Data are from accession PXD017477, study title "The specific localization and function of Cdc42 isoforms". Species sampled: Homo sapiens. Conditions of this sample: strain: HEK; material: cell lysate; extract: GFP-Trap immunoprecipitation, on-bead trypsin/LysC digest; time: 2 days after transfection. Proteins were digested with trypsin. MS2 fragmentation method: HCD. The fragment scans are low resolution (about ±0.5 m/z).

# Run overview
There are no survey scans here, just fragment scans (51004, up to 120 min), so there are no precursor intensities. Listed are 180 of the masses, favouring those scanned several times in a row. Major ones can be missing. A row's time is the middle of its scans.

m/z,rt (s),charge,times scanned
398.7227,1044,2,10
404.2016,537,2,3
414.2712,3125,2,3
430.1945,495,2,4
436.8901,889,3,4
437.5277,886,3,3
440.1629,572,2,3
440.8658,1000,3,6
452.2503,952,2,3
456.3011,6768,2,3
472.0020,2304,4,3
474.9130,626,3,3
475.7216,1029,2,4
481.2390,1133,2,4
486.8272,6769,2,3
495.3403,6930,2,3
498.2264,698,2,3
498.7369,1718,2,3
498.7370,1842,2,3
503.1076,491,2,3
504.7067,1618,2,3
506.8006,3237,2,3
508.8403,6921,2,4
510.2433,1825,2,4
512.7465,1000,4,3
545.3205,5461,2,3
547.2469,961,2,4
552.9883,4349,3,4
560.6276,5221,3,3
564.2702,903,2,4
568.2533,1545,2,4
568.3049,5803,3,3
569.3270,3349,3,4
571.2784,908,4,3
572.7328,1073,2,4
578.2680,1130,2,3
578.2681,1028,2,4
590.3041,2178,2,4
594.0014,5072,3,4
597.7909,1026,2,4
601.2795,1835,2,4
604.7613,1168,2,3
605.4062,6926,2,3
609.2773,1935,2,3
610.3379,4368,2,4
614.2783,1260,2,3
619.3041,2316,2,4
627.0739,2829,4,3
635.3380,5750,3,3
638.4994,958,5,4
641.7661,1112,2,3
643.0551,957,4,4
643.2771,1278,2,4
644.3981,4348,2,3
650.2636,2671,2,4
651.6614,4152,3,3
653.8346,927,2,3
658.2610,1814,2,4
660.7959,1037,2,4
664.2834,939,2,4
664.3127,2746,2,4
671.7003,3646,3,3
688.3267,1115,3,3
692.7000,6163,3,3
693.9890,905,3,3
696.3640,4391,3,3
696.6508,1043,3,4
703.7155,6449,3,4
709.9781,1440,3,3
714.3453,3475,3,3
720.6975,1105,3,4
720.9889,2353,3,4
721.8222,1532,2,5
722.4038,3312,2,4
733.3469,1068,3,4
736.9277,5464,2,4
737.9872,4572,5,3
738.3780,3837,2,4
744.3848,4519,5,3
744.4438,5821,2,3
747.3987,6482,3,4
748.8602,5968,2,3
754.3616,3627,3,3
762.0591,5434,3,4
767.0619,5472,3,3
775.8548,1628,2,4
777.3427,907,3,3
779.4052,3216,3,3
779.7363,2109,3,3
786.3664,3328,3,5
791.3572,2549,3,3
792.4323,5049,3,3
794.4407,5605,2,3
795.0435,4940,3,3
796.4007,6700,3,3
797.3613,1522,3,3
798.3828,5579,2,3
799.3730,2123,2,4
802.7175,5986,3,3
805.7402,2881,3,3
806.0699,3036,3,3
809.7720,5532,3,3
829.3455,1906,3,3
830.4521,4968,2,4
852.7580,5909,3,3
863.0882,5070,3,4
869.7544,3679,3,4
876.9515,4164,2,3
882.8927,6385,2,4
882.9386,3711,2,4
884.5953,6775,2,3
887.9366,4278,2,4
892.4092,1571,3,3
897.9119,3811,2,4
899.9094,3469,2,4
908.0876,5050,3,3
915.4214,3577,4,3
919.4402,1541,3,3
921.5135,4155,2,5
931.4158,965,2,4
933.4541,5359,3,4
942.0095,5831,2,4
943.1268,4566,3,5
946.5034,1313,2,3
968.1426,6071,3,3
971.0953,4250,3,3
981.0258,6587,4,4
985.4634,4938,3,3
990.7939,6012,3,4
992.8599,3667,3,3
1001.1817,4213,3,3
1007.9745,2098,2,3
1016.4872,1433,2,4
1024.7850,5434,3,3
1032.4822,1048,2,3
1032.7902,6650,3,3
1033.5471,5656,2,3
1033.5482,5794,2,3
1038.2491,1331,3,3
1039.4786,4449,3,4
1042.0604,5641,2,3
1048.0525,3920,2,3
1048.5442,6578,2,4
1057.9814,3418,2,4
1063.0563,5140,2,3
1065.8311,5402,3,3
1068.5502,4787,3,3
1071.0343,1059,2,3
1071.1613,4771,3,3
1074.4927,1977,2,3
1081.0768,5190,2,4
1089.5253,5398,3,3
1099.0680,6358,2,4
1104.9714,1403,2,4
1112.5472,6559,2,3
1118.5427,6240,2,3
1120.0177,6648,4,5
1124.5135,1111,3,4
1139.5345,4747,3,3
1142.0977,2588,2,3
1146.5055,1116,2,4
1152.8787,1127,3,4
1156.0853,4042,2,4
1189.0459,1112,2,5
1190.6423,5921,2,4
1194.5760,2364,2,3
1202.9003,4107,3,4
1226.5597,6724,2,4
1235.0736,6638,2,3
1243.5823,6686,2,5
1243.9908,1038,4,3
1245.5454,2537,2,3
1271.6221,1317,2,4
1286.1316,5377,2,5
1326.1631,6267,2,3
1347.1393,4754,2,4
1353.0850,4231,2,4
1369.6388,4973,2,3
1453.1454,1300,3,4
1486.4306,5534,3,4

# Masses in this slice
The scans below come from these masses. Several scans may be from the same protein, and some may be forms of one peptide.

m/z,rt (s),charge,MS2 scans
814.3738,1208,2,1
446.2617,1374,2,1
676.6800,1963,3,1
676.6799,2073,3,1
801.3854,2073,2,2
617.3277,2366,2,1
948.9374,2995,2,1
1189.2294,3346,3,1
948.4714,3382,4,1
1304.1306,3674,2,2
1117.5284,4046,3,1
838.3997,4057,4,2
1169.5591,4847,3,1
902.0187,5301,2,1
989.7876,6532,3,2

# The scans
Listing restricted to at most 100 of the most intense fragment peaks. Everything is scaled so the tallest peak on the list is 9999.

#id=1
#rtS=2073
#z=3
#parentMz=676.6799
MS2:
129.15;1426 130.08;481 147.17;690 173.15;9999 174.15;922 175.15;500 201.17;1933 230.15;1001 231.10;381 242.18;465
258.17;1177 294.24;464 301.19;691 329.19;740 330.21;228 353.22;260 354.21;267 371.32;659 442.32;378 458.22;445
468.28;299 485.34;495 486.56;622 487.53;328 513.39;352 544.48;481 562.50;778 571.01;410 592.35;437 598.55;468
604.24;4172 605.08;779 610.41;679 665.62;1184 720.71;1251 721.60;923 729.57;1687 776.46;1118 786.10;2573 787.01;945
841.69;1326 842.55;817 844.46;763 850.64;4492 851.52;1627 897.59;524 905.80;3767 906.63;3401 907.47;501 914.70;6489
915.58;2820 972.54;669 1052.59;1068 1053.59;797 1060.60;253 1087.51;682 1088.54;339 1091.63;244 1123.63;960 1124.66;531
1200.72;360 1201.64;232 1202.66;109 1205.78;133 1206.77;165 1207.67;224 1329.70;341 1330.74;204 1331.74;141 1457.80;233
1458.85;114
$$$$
Marked peaks: 173.15: a2+ | 914.70: y15++ | 850.64: y14++ | 604.24: y15-H2O+++ | 905.80: y15-H2O++ or y15-NH3++ | 786.10: y13++ | 201.17: b2+ | 729.57: y12++ or y6+ | 129.15: y1-H2O+ | 841.69: y14-H2O++ | 720.71: y12-H2O++ or y12-NH3++ | 665.62: y11++ | 844.46: y7+ | 329.19: b3+ | 301.19: a3+ | 147.17: y1+ | 1087.51: y9+ | 972.54: y8+ | 485.34: y4+ | 544.48: y9++ | 458.22: b4+ | 1200.72: y10+ | 1329.70: y11+ | 1088.54: y9+ iso1 | 468.28: y4-NH3+ | 1457.80: y12+ | 1201.64: y10+ iso1 | 1330.74: y11+ iso1 | 1458.85: y12+ iso1
Proposed sequence: SIQEIQELDKDDES[-18.0106]LRK - moderate / SIQEIQELDKDD[-18.0106]ESLRK - very weak
Localization is not certain.

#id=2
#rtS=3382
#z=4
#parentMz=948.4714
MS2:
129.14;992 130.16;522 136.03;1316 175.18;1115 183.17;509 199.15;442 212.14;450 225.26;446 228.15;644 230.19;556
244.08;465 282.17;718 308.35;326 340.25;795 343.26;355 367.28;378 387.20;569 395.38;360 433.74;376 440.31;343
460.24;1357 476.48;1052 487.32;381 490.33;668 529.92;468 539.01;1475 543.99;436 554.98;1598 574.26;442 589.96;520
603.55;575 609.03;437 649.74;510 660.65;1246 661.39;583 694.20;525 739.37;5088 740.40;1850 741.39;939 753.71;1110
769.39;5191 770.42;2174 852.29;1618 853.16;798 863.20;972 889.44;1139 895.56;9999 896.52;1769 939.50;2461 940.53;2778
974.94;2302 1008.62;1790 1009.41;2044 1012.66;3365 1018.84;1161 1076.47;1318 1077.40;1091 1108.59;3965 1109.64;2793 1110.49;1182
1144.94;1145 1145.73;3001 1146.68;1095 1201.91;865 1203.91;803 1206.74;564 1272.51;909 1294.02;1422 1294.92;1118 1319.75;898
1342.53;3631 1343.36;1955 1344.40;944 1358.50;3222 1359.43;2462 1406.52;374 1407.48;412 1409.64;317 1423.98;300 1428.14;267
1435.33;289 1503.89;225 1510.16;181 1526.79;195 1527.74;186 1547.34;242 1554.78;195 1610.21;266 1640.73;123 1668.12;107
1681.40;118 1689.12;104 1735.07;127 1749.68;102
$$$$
Marked peaks: 895.56: y26+++ | 769.39: b7+ | 739.37: y6+ | 1108.59: b10+ | 1342.53: y26++ | 1358.50: b27++ | 1109.64: b10+ iso1 | 939.50: y8+ | 770.42: b7+ iso1 | 740.40: y6+ iso1 | 852.29: y7+ | 554.98: b10++ | 539.01: y9++ | 1294.02: y25++ | 460.24: b4+ | 1076.47: y9+ | 136.03: imm(Y) | 1144.94: y22++ | 175.18: y1+ | 1077.40: y9+ iso1 | 863.20: y25+++ | 1201.91: y23++ or y34+++ | 853.16: y7+ iso1 | 490.33: b9++ | 603.55: b11++ | 183.17: y3++ | 574.26: y10++ | 433.74: b8++
Proposed sequence: TSDRPPDPLEPPSLPAERPGPPTPAAAHSIPYNSCR - strong

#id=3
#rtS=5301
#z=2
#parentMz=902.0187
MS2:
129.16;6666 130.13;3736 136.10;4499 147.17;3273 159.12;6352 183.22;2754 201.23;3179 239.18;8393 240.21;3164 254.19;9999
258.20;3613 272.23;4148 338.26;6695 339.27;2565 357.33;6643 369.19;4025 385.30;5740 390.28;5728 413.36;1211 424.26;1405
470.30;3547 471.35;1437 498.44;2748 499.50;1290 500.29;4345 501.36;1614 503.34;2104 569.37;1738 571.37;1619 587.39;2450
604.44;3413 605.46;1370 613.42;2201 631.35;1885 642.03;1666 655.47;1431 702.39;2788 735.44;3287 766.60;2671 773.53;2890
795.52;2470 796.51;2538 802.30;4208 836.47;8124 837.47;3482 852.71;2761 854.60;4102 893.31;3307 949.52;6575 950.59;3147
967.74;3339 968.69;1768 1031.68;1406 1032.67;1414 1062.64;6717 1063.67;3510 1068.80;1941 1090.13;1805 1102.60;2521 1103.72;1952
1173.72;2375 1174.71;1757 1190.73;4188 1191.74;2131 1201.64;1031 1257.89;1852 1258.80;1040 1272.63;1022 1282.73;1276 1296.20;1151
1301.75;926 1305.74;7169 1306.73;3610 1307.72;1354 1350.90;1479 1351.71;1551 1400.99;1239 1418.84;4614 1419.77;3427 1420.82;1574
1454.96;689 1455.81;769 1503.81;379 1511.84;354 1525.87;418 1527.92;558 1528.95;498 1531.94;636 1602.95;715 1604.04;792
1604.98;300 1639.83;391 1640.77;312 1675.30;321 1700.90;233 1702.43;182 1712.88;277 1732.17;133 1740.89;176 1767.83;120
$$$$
Marked peaks: 254.19: b3-H2O+ | 836.47: y7+ | 1305.74: y11+ | 1062.64: y9+ | 129.16: y1-H2O+ | 357.33: a4+ | 949.52: y8+ | 385.30: b4+ | 390.28: y3+ | 1418.84: y12+ | 802.30: y14++ | 1190.73: y10+ | 272.23: b3+ | 854.60: b8+ | 258.20: y2-H2O+ | 1306.73: y11+ iso1 | 1063.67: y9+ iso1 | 837.47: y7+ iso1 | 1419.77: y12+ iso1 | 604.44: y5+ | 967.74: b9+ | 893.31: precursor-H2O++ | 735.44: y6+ | 147.17: y1+ | 201.23: b2+ | 950.59: y8+ iso1 | 852.71: y15++ | 183.22: b2-H2O+ | 498.44: b5+ | 766.60: y13++ | 587.39: y5-NH3+ | 1173.72: y10-NH3+ | 613.42: b6+ | 1191.74: y10+ iso1 | 503.34: y4+ | 1068.80: b10+ | 968.69: b9+ iso1 | 1174.71: y10-NH3+ iso1 | 605.46: y5+ iso1 | 1282.73: b12-H2O+ | 1604.04: y14+ iso1 | 1602.95: y14+ | 1531.94: y13+ | 1527.92: b14+ | 1528.95: b14+ iso1 | 1639.83: b15-NH3+ | 1640.77: b15-NH3+ iso1
Proposed sequence: VTAILDKLITMTINEK - very strong

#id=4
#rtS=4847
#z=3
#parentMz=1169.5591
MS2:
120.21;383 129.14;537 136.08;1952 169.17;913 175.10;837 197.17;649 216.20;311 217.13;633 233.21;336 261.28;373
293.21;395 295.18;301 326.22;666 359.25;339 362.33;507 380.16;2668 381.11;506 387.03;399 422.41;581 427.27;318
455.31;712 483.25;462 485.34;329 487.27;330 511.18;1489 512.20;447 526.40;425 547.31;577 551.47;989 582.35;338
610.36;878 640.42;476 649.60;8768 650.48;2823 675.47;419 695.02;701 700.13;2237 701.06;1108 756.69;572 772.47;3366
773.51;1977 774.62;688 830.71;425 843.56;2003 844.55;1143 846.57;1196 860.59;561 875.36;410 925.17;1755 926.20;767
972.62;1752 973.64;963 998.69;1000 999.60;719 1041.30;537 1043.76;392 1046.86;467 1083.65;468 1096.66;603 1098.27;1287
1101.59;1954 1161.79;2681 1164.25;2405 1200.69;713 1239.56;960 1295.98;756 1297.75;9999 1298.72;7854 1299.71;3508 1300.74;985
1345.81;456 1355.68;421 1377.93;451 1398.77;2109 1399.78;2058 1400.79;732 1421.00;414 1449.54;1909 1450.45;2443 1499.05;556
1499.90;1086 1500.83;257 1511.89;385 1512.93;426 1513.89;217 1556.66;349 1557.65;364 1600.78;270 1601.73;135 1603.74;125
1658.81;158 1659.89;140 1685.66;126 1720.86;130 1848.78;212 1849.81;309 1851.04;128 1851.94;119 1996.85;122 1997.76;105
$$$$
Marked peaks: 1297.75: y12+ | 649.60: y12++ or b12++ | 1298.72: y12+ iso1 | 772.47: y7+ | 380.16: b3+ | 700.13: y13++ | 1398.77: y13+ | 1399.78: y13+ iso1 | 843.56: y8+ | 773.51: y7+ iso1 | 1101.59: y10+ | 136.08: imm(Y) | 1449.54: y26++ | 925.17: b16++ | 972.62: y9+ | 511.18: b4+ | 844.55: y8+ iso1 | 998.69: b17++ | 551.47: y10++ | 973.64: y9+ iso1 | 610.36: b5+ | 175.10: y1+ | 1200.69: y11+ | 217.13: b2+ | 422.41: y8++ | 547.31: y5+ | 860.59: b15++ | 1499.05: y27++ | 381.11: b3+ iso1 | 1083.65: y10-H2O+ | 483.25: a4+ | 512.20: b4+ iso1 | 1512.93: y14+ iso1 | 675.47: y6+ | 1421.00: y25++ | 1511.89: y14+ | 120.21: imm(F) | 1557.65: b14+ iso1 | 1556.66: b14+ | 359.25: y3+ | 1848.78: b16+
Proposed sequence: TDYMVGSYGPRAEEYEFLTPVEEAPKGMLAR - very strong

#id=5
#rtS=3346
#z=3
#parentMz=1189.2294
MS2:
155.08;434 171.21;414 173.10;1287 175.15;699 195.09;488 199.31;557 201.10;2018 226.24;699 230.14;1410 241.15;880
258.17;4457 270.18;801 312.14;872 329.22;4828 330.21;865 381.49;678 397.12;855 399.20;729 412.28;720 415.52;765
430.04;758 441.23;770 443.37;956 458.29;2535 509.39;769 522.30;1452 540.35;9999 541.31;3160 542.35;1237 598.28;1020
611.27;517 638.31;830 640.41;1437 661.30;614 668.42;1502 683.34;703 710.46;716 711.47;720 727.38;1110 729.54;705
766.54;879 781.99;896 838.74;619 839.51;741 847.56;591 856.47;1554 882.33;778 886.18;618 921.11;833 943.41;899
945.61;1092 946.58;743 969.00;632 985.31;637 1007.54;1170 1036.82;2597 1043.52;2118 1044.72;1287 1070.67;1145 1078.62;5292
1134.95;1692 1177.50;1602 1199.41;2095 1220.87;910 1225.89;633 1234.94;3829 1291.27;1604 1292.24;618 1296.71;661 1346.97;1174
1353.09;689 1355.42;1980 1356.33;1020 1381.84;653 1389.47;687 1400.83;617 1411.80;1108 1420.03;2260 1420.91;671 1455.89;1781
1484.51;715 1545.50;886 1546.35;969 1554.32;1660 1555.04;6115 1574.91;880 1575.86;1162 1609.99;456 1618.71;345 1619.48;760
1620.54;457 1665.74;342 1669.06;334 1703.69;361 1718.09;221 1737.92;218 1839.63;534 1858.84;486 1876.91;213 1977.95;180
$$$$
Marked peaks: 540.35: y5+ | 1078.62: y19++ | 329.22: b3+ | 258.17: y2-NH3+ | 1234.94: y22++ | 541.31: y5+ iso1 | 1036.82: y28+++ | 458.29: b4+ | 1420.03: y25++ | 1199.41: y21++ | 201.10: b2+ | 1355.42: y24++ | 1554.32: y28++ | 1291.27: y23++ | 856.47: b8+ | 668.42: y6+ | 522.30: y5-H2O+ | 173.10: a2+ | 1007.54: y17++ | 727.38: b7+ | 945.61: y8+ | 443.37: y4+ | 943.41: y16++ | 1545.50: y28-H2O++ | 312.14: b3-NH3+ | 638.31: b6-H2O+ | 441.23: b4-NH3+ | 946.58: y8+ iso1 | 839.51: b8-NH3+ | 710.46: b7-NH3+ | 1296.71: b12+ | 1381.84: a13+ | 886.18: y15++ | 1609.99: y29-H2O++ | 1618.71: y29++
Proposed sequence: AEQEPTAEQLAQIAAENEEDEHSVNYKPPAQK picked at isotope +1 - moderate / AEQEPTAEQLAQIAAEN[+0.9840]EEDEHSVNYKPPAQK - very weak / AEQEPTAEQLAQIAAENEEDEHSVN[+0.9840]YKPPAQK - very weak
The 1 Da shift has two readings: isotope or deamidation.

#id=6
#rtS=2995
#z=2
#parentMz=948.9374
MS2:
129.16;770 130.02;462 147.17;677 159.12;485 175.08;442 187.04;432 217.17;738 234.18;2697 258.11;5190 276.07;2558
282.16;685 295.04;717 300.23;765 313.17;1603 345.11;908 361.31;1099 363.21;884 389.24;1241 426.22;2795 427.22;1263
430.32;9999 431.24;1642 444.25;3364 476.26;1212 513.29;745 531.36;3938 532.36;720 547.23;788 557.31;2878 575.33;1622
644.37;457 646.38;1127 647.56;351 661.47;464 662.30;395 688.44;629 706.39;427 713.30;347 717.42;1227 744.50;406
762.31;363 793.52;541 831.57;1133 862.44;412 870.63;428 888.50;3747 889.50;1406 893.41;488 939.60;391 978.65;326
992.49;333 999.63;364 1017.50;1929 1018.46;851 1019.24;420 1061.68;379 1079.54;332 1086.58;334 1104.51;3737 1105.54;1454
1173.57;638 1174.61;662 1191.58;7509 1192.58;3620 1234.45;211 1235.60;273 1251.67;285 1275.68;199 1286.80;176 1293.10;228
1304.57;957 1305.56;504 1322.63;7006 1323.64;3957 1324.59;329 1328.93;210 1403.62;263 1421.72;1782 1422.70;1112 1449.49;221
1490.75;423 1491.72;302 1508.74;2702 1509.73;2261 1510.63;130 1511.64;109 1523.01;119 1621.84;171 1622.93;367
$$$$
Marked peaks: 430.32: y4+ | 1191.58: y12+ | 1322.63: y13+ | 258.11: b3-H2O+ | 1323.64: y13+ iso1 | 531.36: y5+ | 888.50: y9+ | 1104.51: y11+ | 1192.58: y12+ iso1 | 557.31: b6-H2O+ | 1508.74: y15+ | 234.18: y2+ | 276.07: b3+ | 1509.73: y15+ iso1 | 1017.50: y10+ | 1421.72: y14+ | 431.24: y4+ iso1 | 575.33: b6+ | 1105.54: y11+ iso1 | 889.50: y9+ iso1 | 389.24: b4+ | 717.42: y7+ | 476.26: b5+ | 831.57: y8+ | 646.38: y6+ | 1422.70: y14+ iso1 | 361.31: a4+ | 1304.57: y13-H2O+ | 1018.46: y10+ iso1 | 129.16: y1-H2O+ | 513.29: y5-H2O+ | 217.17: y2-NH3+ | 532.36: y5+ iso1 | 147.17: y1+ | 1174.61: y12-NH3+ | 1173.57: y12-H2O+ | 688.44: b7-H2O+ | 793.52: b8+ | 706.39: b7+ | 1490.75: y15-H2O+ | 862.44: b9-H2O+ | 999.63: y10-H2O+ | 647.56: y6+ iso1 | 1086.58: y11-H2O+ | 992.49: b10-NH3+ | 1251.67: b13+ | 1403.62: y14-H2O+ | 1234.45: b13-NH3+ | 1621.84: y16+
Proposed sequence: GSMISVMSSEGNADTPVSK - very strong

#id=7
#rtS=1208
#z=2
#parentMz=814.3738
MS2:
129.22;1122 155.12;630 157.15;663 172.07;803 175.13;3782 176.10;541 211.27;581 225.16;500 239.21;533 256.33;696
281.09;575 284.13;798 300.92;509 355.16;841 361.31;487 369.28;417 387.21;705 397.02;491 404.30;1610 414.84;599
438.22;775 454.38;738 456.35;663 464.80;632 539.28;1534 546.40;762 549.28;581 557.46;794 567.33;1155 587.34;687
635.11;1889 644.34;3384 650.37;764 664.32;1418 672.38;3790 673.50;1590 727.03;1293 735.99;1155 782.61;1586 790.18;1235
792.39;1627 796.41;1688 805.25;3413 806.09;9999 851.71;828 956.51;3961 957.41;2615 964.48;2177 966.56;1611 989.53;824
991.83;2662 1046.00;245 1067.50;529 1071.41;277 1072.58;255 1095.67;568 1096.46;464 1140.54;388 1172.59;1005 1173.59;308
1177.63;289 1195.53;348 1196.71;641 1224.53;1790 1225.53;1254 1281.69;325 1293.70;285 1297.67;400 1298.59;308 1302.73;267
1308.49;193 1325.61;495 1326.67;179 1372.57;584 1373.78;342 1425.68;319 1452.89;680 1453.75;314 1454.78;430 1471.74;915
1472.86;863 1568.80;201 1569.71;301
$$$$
Marked peaks: 956.51: y7+ | 672.38: b6+ | 175.13: y1+ | 805.25: precursor-H2O++ | 644.34: a6+ | 957.41: y7+ iso1 | 964.48: b8+ | 1224.53: b10+ | 404.30: y3+ | 673.50: b6+ iso1 | 539.28: b5-H2O+ | 664.32: y5+ | 1225.53: b10+ iso1 | 129.22: a1+ | 1172.59: y9+ | 1471.74: y12+ | 1472.86: y12+ iso1 | 557.46: b5+ | 438.22: b4-H2O+ | 387.21: y3-NH3+ | 256.33: b2+ | 157.15: y1-H2O+ | 456.35: b4+ | 1372.57: y11+ | 1095.67: b9+ | 239.21: b2-NH3+ | 1067.50: a9+ | 1325.61: b11+ | 1297.67: a11+ | 1425.68: a12+ | 1173.59: y9+ iso1 | 1071.41: y8+ | 1308.49: b11-NH3+ | 1326.67: b11+ iso1
Proposed sequence: RVAETDYEMETQR - very strong

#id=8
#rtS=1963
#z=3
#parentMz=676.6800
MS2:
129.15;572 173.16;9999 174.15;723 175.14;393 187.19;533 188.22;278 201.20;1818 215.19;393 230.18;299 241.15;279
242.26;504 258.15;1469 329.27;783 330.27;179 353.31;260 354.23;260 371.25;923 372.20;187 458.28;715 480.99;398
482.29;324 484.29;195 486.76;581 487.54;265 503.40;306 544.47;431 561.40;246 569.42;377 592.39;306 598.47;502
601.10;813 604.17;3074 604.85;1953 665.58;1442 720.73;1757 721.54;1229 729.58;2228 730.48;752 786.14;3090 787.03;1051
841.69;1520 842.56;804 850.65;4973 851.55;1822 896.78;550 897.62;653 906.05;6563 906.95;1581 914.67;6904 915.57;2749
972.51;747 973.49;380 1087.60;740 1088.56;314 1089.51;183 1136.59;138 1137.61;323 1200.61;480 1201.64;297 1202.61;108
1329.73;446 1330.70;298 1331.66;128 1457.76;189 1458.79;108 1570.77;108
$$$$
Marked peaks: 173.16: a2+ | 914.67: y15++ | 850.65: y14++ | 786.14: y13++ | 604.17: y15-H2O+++ | 729.58: y12++ | 201.20: b2+ | 720.73: y12-H2O++ or y12-NH3++ | 841.69: y14-H2O++ | 665.58: y11++ | 601.10: y10++ | 329.27: b3+ | 972.51: y8+ | 1087.60: y9+ | 458.28: b4+ | 129.15: y1-H2O+ | 1200.61: y10+ | 1329.73: y11+ | 544.47: y9++ | 973.49: y8+ iso1 | 1088.56: y9+ iso1 | 503.40: y4+ | 1330.70: y11+ iso1 | 1201.64: y10+ iso1 | 1457.76: y12+ | 1458.79: y12+ iso1 | 1570.77: y13+
Proposed sequence: SIQEIQELDKD[-18.0106]DESLRK - weak / SIQEIQELDKDD[-18.0106]ESLRK - very weak / SIQEIQELDKDDE[-18.0106]SLRK - very weak
Localization is not certain.

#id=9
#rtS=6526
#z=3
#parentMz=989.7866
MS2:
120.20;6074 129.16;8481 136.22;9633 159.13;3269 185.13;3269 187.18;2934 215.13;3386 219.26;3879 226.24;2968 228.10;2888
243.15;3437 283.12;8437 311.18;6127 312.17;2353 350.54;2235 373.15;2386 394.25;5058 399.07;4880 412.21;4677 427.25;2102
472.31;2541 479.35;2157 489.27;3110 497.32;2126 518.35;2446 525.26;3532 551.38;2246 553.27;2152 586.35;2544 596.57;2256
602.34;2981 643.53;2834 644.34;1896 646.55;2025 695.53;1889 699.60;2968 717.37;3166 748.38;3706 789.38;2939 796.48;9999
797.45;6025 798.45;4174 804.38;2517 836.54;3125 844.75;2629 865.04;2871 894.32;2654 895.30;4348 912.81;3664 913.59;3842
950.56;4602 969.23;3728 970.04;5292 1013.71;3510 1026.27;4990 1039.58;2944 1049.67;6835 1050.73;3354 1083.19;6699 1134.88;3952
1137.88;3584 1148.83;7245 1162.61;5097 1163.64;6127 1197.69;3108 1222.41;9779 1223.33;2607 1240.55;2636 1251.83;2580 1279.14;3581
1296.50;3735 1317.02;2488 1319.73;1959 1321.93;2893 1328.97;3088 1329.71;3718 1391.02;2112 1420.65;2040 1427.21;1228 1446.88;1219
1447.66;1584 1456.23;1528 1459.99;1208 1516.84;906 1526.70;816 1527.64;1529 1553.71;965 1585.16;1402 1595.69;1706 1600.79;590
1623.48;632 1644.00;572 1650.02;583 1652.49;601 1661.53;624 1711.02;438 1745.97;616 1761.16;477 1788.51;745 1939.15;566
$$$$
Marked peaks: 1222.41: y22++ | 136.22: imm(Y) | 129.16: y1-H2O+ | 283.12: a2+ | 1148.83: y21++ | 1083.19: y20++ | 311.18: b2+ | 120.20: imm(F) | 1026.27: y19++ | 412.21: b3+ | 969.23: y18++ | 912.81: y17++ | 525.26: b4+ | 717.37: y7+ | 1328.97: y24++ | 789.38: y15-H2O++ | 1240.55: b10-NH3+ | 804.38: y8+ | 518.35: y5+ | 497.32: a4+ | 646.55: y6+ | 1595.69: y15+ | 1447.66: a12+ | 1711.02: y16+
Proposed sequence: YFTLFMNLLNDCSEVEDESAQTGGRK - strong

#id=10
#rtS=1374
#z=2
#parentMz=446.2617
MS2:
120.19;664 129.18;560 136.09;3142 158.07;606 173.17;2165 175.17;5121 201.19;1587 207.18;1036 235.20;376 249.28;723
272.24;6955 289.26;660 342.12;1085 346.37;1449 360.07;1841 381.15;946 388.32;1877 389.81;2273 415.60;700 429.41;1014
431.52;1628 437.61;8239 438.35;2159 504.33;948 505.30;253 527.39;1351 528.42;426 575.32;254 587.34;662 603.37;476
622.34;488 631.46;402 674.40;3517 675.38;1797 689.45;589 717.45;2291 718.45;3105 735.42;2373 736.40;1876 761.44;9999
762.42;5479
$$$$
Marked peaks: 761.44: y6-NH3+ | 437.61: precursor-H2O++ | 762.42: y6-NH3+ iso1 | 175.17: y1+ | 674.40: y5-NH3+ | 717.45: b6+ | 389.81: y6++ | 173.17: a2+ | 388.32: y3+ | 675.38: y5-NH3+ iso1 | 201.19: b2+ | 346.37: y5++ | 527.39: y4-NH3+ | 504.33: b4+ | 120.19: imm(F) | 289.26: y2+ | 158.07: y1-NH3+ | 689.45: a6+ | 603.37: b5+ | 528.42: y4-NH3+ iso1 | 575.32: a5+ | 505.30: b4+ iso1
Proposed sequence: ISFRVNR - very strong

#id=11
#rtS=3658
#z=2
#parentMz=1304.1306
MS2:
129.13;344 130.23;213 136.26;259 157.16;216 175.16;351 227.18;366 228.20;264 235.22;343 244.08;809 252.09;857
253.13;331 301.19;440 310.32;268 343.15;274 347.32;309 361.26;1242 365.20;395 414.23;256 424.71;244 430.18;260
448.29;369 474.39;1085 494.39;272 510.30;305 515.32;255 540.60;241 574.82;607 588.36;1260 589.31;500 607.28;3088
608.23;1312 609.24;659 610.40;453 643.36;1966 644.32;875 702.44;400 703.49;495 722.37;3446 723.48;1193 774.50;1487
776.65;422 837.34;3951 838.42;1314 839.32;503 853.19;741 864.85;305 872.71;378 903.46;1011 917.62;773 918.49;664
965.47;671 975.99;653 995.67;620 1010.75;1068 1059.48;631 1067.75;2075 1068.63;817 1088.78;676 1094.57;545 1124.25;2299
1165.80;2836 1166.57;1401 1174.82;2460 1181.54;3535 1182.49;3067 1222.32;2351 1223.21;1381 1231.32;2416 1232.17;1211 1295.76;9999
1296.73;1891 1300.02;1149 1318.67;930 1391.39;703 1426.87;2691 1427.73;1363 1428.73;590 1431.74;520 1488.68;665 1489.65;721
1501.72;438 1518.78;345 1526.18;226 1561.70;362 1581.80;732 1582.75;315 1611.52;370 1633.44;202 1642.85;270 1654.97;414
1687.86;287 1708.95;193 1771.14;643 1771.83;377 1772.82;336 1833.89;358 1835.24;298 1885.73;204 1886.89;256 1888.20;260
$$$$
Marked peaks: 837.34: b7+ | 1181.54: b10+ | 722.37: b6+ | 607.28: b5+ | 1182.49: b10+ iso1 | 1426.87: y11+ | 1174.82: b19++ | 1231.32: b20++ | 1124.25: b18++ | 1067.75: b17++ | 774.50: y6+ | 1427.73: y11+ iso1 | 838.42: b7+ iso1 | 608.23: b5+ iso1 | 588.36: y5+ | 361.26: y3+ | 723.48: b6+ iso1 | 474.39: y4+ | 1010.75: b16++ | 903.46: y7+ | 1318.67: b11+ | 244.08: b2+ | 965.47: b8+ | 1431.74: b12+ | 1501.72: b13-NH3+ | 227.18: b2-NH3+ | 1833.89: b15+ | 1518.78: b13+ | 129.13: y1-H2O+ | 1687.86: b14-NH3+ | 1642.85: y13+
Proposed sequence: SRFTDDDKTDHLSWEWNLTIK - very strong

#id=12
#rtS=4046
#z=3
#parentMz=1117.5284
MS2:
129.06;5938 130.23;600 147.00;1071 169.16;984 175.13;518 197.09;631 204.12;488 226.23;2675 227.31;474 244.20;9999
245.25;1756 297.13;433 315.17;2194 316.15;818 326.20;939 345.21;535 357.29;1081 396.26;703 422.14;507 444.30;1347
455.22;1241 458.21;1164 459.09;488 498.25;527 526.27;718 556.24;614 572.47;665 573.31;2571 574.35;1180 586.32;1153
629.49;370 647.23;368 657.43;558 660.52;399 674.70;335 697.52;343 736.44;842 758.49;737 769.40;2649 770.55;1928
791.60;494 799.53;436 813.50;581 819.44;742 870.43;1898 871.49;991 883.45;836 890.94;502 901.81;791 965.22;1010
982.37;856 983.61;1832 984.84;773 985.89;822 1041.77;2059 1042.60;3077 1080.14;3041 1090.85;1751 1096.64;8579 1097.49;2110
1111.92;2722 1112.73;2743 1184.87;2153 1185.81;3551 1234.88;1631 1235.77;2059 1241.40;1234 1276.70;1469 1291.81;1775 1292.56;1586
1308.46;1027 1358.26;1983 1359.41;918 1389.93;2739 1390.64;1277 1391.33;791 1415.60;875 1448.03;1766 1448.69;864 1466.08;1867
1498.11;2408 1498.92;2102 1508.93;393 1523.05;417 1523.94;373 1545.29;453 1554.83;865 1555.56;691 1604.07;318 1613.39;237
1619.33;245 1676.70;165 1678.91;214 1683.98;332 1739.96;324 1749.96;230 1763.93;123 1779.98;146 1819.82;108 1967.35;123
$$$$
Marked peaks: 244.20: y2+ | 129.06: y1-H2O+ | 1080.14: y28+++ | 1389.93: y24++ or b24++ | 1111.92: precursor-H2O+++ | 226.23: y2-H2O+ | 769.40: y7+ | 573.31: y5+ or b5+ | 1498.11: y26++ | 315.17: y3+ | 1184.87: b20++ or y21++ | 1041.77: y27+++ | 870.43: y8+ | 983.61: y9+ | 1291.81: b22++ | 1234.88: y22++ | 444.30: y4+ | 1241.40: b21++ | 458.21: b4+ | 357.29: b3+ | 147.00: y1+ | 1308.46: y23++ | 965.22: b17++ or y25+++ | 871.49: y8+ iso1 | 982.37: b8+ | 736.44: b6+ | 883.45: b7+ | 791.60: b14-H2O++ | 459.09: b4+ iso1 | 1545.29: b27-H2O++ | 297.13: y3-H2O+ | 1619.33: y28++
Proposed sequence: IDKTDYM[+15.9949]VGSYGPRAEEYEFLTPVEEAPK - very strong

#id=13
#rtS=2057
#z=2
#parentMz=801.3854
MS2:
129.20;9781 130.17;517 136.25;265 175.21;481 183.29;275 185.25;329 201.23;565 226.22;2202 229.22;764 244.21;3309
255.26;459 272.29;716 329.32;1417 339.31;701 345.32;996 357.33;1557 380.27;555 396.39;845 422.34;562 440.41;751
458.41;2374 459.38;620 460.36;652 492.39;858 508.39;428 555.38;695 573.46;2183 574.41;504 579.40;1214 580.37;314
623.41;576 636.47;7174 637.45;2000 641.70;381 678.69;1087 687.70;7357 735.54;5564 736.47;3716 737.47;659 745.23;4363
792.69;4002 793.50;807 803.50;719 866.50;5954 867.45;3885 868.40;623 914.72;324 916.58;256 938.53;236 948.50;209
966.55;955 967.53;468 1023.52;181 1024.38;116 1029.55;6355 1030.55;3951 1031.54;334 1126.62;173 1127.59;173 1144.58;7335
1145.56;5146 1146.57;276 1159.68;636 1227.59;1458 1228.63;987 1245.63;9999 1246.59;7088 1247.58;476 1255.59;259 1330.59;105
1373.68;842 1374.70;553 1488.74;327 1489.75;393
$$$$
Relative to scan 12, this peptide measures about 1748.81 Da lighter. Recurring here: that scan's b3+ and b4+. Moved by the same mass, divided by the ion's charge: scan 12's y26++ to 623.41 (y11++ here), y28++ to 745.23 (y13++ here).
Marked peaks: 1245.63: y11+ | 687.70: y12++ | 1144.58: y10+ | 636.47: y6+ | 1246.59: y11+ iso1 | 1029.55: y9+ | 866.50: y8+ | 735.54: y7+ | 1145.56: y10+ iso1 | 745.23: y13++ | 792.69: precursor-H2O++ | 1030.55: y9+ iso1 | 458.41: b4+ | 573.46: b5+ | 637.45: y6+ iso1 | 357.33: b3+ | 1227.59: y11-H2O+ | 329.32: y3+ or a3+ | 579.40: y5+ | 678.69: y12-H2O++ | 966.55: b8+ | 492.39: y4+ | 1373.68: y12+ | 229.22: b2+ | 440.41: b4-H2O+ | 272.29: y2+ | 339.31: b3-H2O+ | 555.38: b5-H2O+ | 459.38: b4+ iso1 | 623.41: y11++ | 201.23: a2+ | 1374.70: y12+ iso1 | 574.41: b5+ iso1 | 175.21: y1+ | 967.53: b8+ iso1 | 255.26: y2-NH3+ | 1488.74: y13+ | 580.37: y5+ iso1 | 136.25: imm(Y) | 1255.59: b11-H2O+ | 938.53: a8+ | 948.50: b8-H2O+ | 1023.52: b9+ | 1127.59: y10-NH3+ | 1126.62: y10-H2O+ | 1024.38: b9+ iso1 | 1330.59: b12+
Proposed sequence: IDKTDYMVGSYGPR - very strong

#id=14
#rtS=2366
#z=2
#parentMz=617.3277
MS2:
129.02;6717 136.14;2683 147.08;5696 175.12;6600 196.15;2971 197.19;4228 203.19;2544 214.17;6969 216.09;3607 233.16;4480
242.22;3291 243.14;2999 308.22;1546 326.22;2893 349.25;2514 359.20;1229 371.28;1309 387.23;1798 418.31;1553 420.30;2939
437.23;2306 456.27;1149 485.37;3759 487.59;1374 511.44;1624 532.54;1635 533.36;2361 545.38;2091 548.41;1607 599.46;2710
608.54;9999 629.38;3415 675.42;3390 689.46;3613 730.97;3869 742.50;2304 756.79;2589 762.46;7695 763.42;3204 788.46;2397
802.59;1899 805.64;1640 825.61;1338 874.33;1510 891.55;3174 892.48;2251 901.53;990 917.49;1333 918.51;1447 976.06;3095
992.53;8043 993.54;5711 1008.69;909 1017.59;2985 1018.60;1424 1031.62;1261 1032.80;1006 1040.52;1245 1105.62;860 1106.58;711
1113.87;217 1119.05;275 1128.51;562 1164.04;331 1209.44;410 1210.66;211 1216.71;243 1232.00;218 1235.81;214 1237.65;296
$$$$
Marked peaks: 608.54: precursor-H2O++ | 992.53: y10+ | 762.46: y8+ | 214.17: a2+ | 993.54: y10+ iso1 | 147.08: y1+ | 675.42: y7+ | 242.22: b2+ | 763.42: y8+ iso1 | 891.55: y9+ | 420.30: y4+ | 326.22: b3-NH3+ | 349.25: y3+ | 533.36: y5+ | 892.48: y9+ iso1 | 1105.62: y11+ | 1106.58: y11+ iso1
Proposed sequence: QLTESAAIACVK - strong

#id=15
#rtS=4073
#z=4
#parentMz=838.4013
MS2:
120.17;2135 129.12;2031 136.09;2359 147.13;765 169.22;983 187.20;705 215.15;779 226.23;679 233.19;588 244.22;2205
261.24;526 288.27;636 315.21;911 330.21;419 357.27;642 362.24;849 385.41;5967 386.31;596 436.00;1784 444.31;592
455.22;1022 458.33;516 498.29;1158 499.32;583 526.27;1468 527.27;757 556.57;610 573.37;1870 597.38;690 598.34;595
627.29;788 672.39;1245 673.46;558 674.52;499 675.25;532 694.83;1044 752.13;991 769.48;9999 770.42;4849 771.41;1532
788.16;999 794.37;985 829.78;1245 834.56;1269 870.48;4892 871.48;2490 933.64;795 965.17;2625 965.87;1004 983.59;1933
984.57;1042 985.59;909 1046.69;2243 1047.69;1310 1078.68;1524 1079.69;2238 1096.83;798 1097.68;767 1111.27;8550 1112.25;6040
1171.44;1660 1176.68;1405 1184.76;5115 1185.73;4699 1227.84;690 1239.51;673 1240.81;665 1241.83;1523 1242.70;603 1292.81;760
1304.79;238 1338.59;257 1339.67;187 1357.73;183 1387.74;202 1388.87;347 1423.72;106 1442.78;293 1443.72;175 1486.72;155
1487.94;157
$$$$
Same neutral mass as scan 12, in a different charge state and at about the same time. Shared peaks include scan 12's b4+, y1+, y2+, y3+, y4+, y7+, y8+ and y9+.
Marked peaks: 769.48: y7+ | 1111.27: b19++ | 385.41: y7++ | 1184.76: b20++ | 870.48: y8+ | 770.42: y7+ iso1 | 965.17: b17++ | 871.48: y8+ iso1 | 136.09: imm(Y) | 1046.69: b18++ | 244.22: y2+ | 120.17: imm(F) | 129.12: y1-H2O+ | 983.59: y9+ | 573.37: y5+ or b5+ | 436.00: y8++ | 672.39: y6+ | 984.57: y9+ iso1 | 315.21: y3+ | 147.13: y1+ | 226.23: y2-H2O+ | 357.27: b3+ | 444.31: y4+ | 673.46: y6+ iso1 | 458.33: b4+ | 1443.72: b13+
Proposed sequence: IDKTDYM[+15.9949]VGSYGPRAEEYEFLTPVEEAPK - very strong

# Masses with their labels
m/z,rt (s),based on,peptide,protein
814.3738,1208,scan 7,RVAETDYEMETQR,NF1
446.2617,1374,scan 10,ISFRVNR,ARHGDIA
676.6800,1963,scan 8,SIQEIQELDKD[-18.0106]DESLRK (site uncertain),ARHGDIA
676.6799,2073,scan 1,SIQEIQELDKDDES[-18.0106]LRK (uncertain),"ARHGDIA, if the peptide is right"
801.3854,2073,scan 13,IDKTDYMVGSYGPR,ARHGDIA
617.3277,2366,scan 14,QLTESAAIACVK,NF1
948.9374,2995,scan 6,GSMISVMSSEGNADTPVSK,NF1
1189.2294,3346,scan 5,AEQEPTAEQLAQIAAENEEDEHSVNYKPPAQK picked at isotope +1 (uncertain),ARHGDIA
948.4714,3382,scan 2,TSDRPPDPLEPPSLPAERPGPPTPAAAHSIPYNSCR,MAVS
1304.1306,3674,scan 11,SRFTDDDKTDHLSWEWNLTIK,ARHGDIA
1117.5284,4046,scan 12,IDKTDYM[+15.9949]VGSYGPRAEEYEFLTPVEEAPK,ARHGDIA
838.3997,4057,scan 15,IDKTDYM[+15.9949]VGSYGPRAEEYEFLTPVEEAPK,ARHGDIA
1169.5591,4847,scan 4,TDYMVGSYGPRAEEYEFLTPVEEAPKGMLAR,ARHGDIA
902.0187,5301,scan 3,VTAILDKLITMTINEK,NF1
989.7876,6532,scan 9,YFTLFMNLLNDCSEVEDESAQTGGRK,NF1

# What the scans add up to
- Scans 3, 6, 7, 9 and 14: 5 peptides of Neurofibromin (NF1, P21359). These scans cover residues 315-326, 875-893, 1106-1131, 1971-1986 and 2571-2583 of its 2839 residues.
- Scans 4, 5, 8, 10, 11, 12, 13 and 15: 7 peptides of Rho GDP-dissociation inhibitor 1 (ARHGDIA, P52565). These scans cover residues 2-50, 114-120, 139-172 and 179-199 of its 204 residues. Scan 1 may belong here too.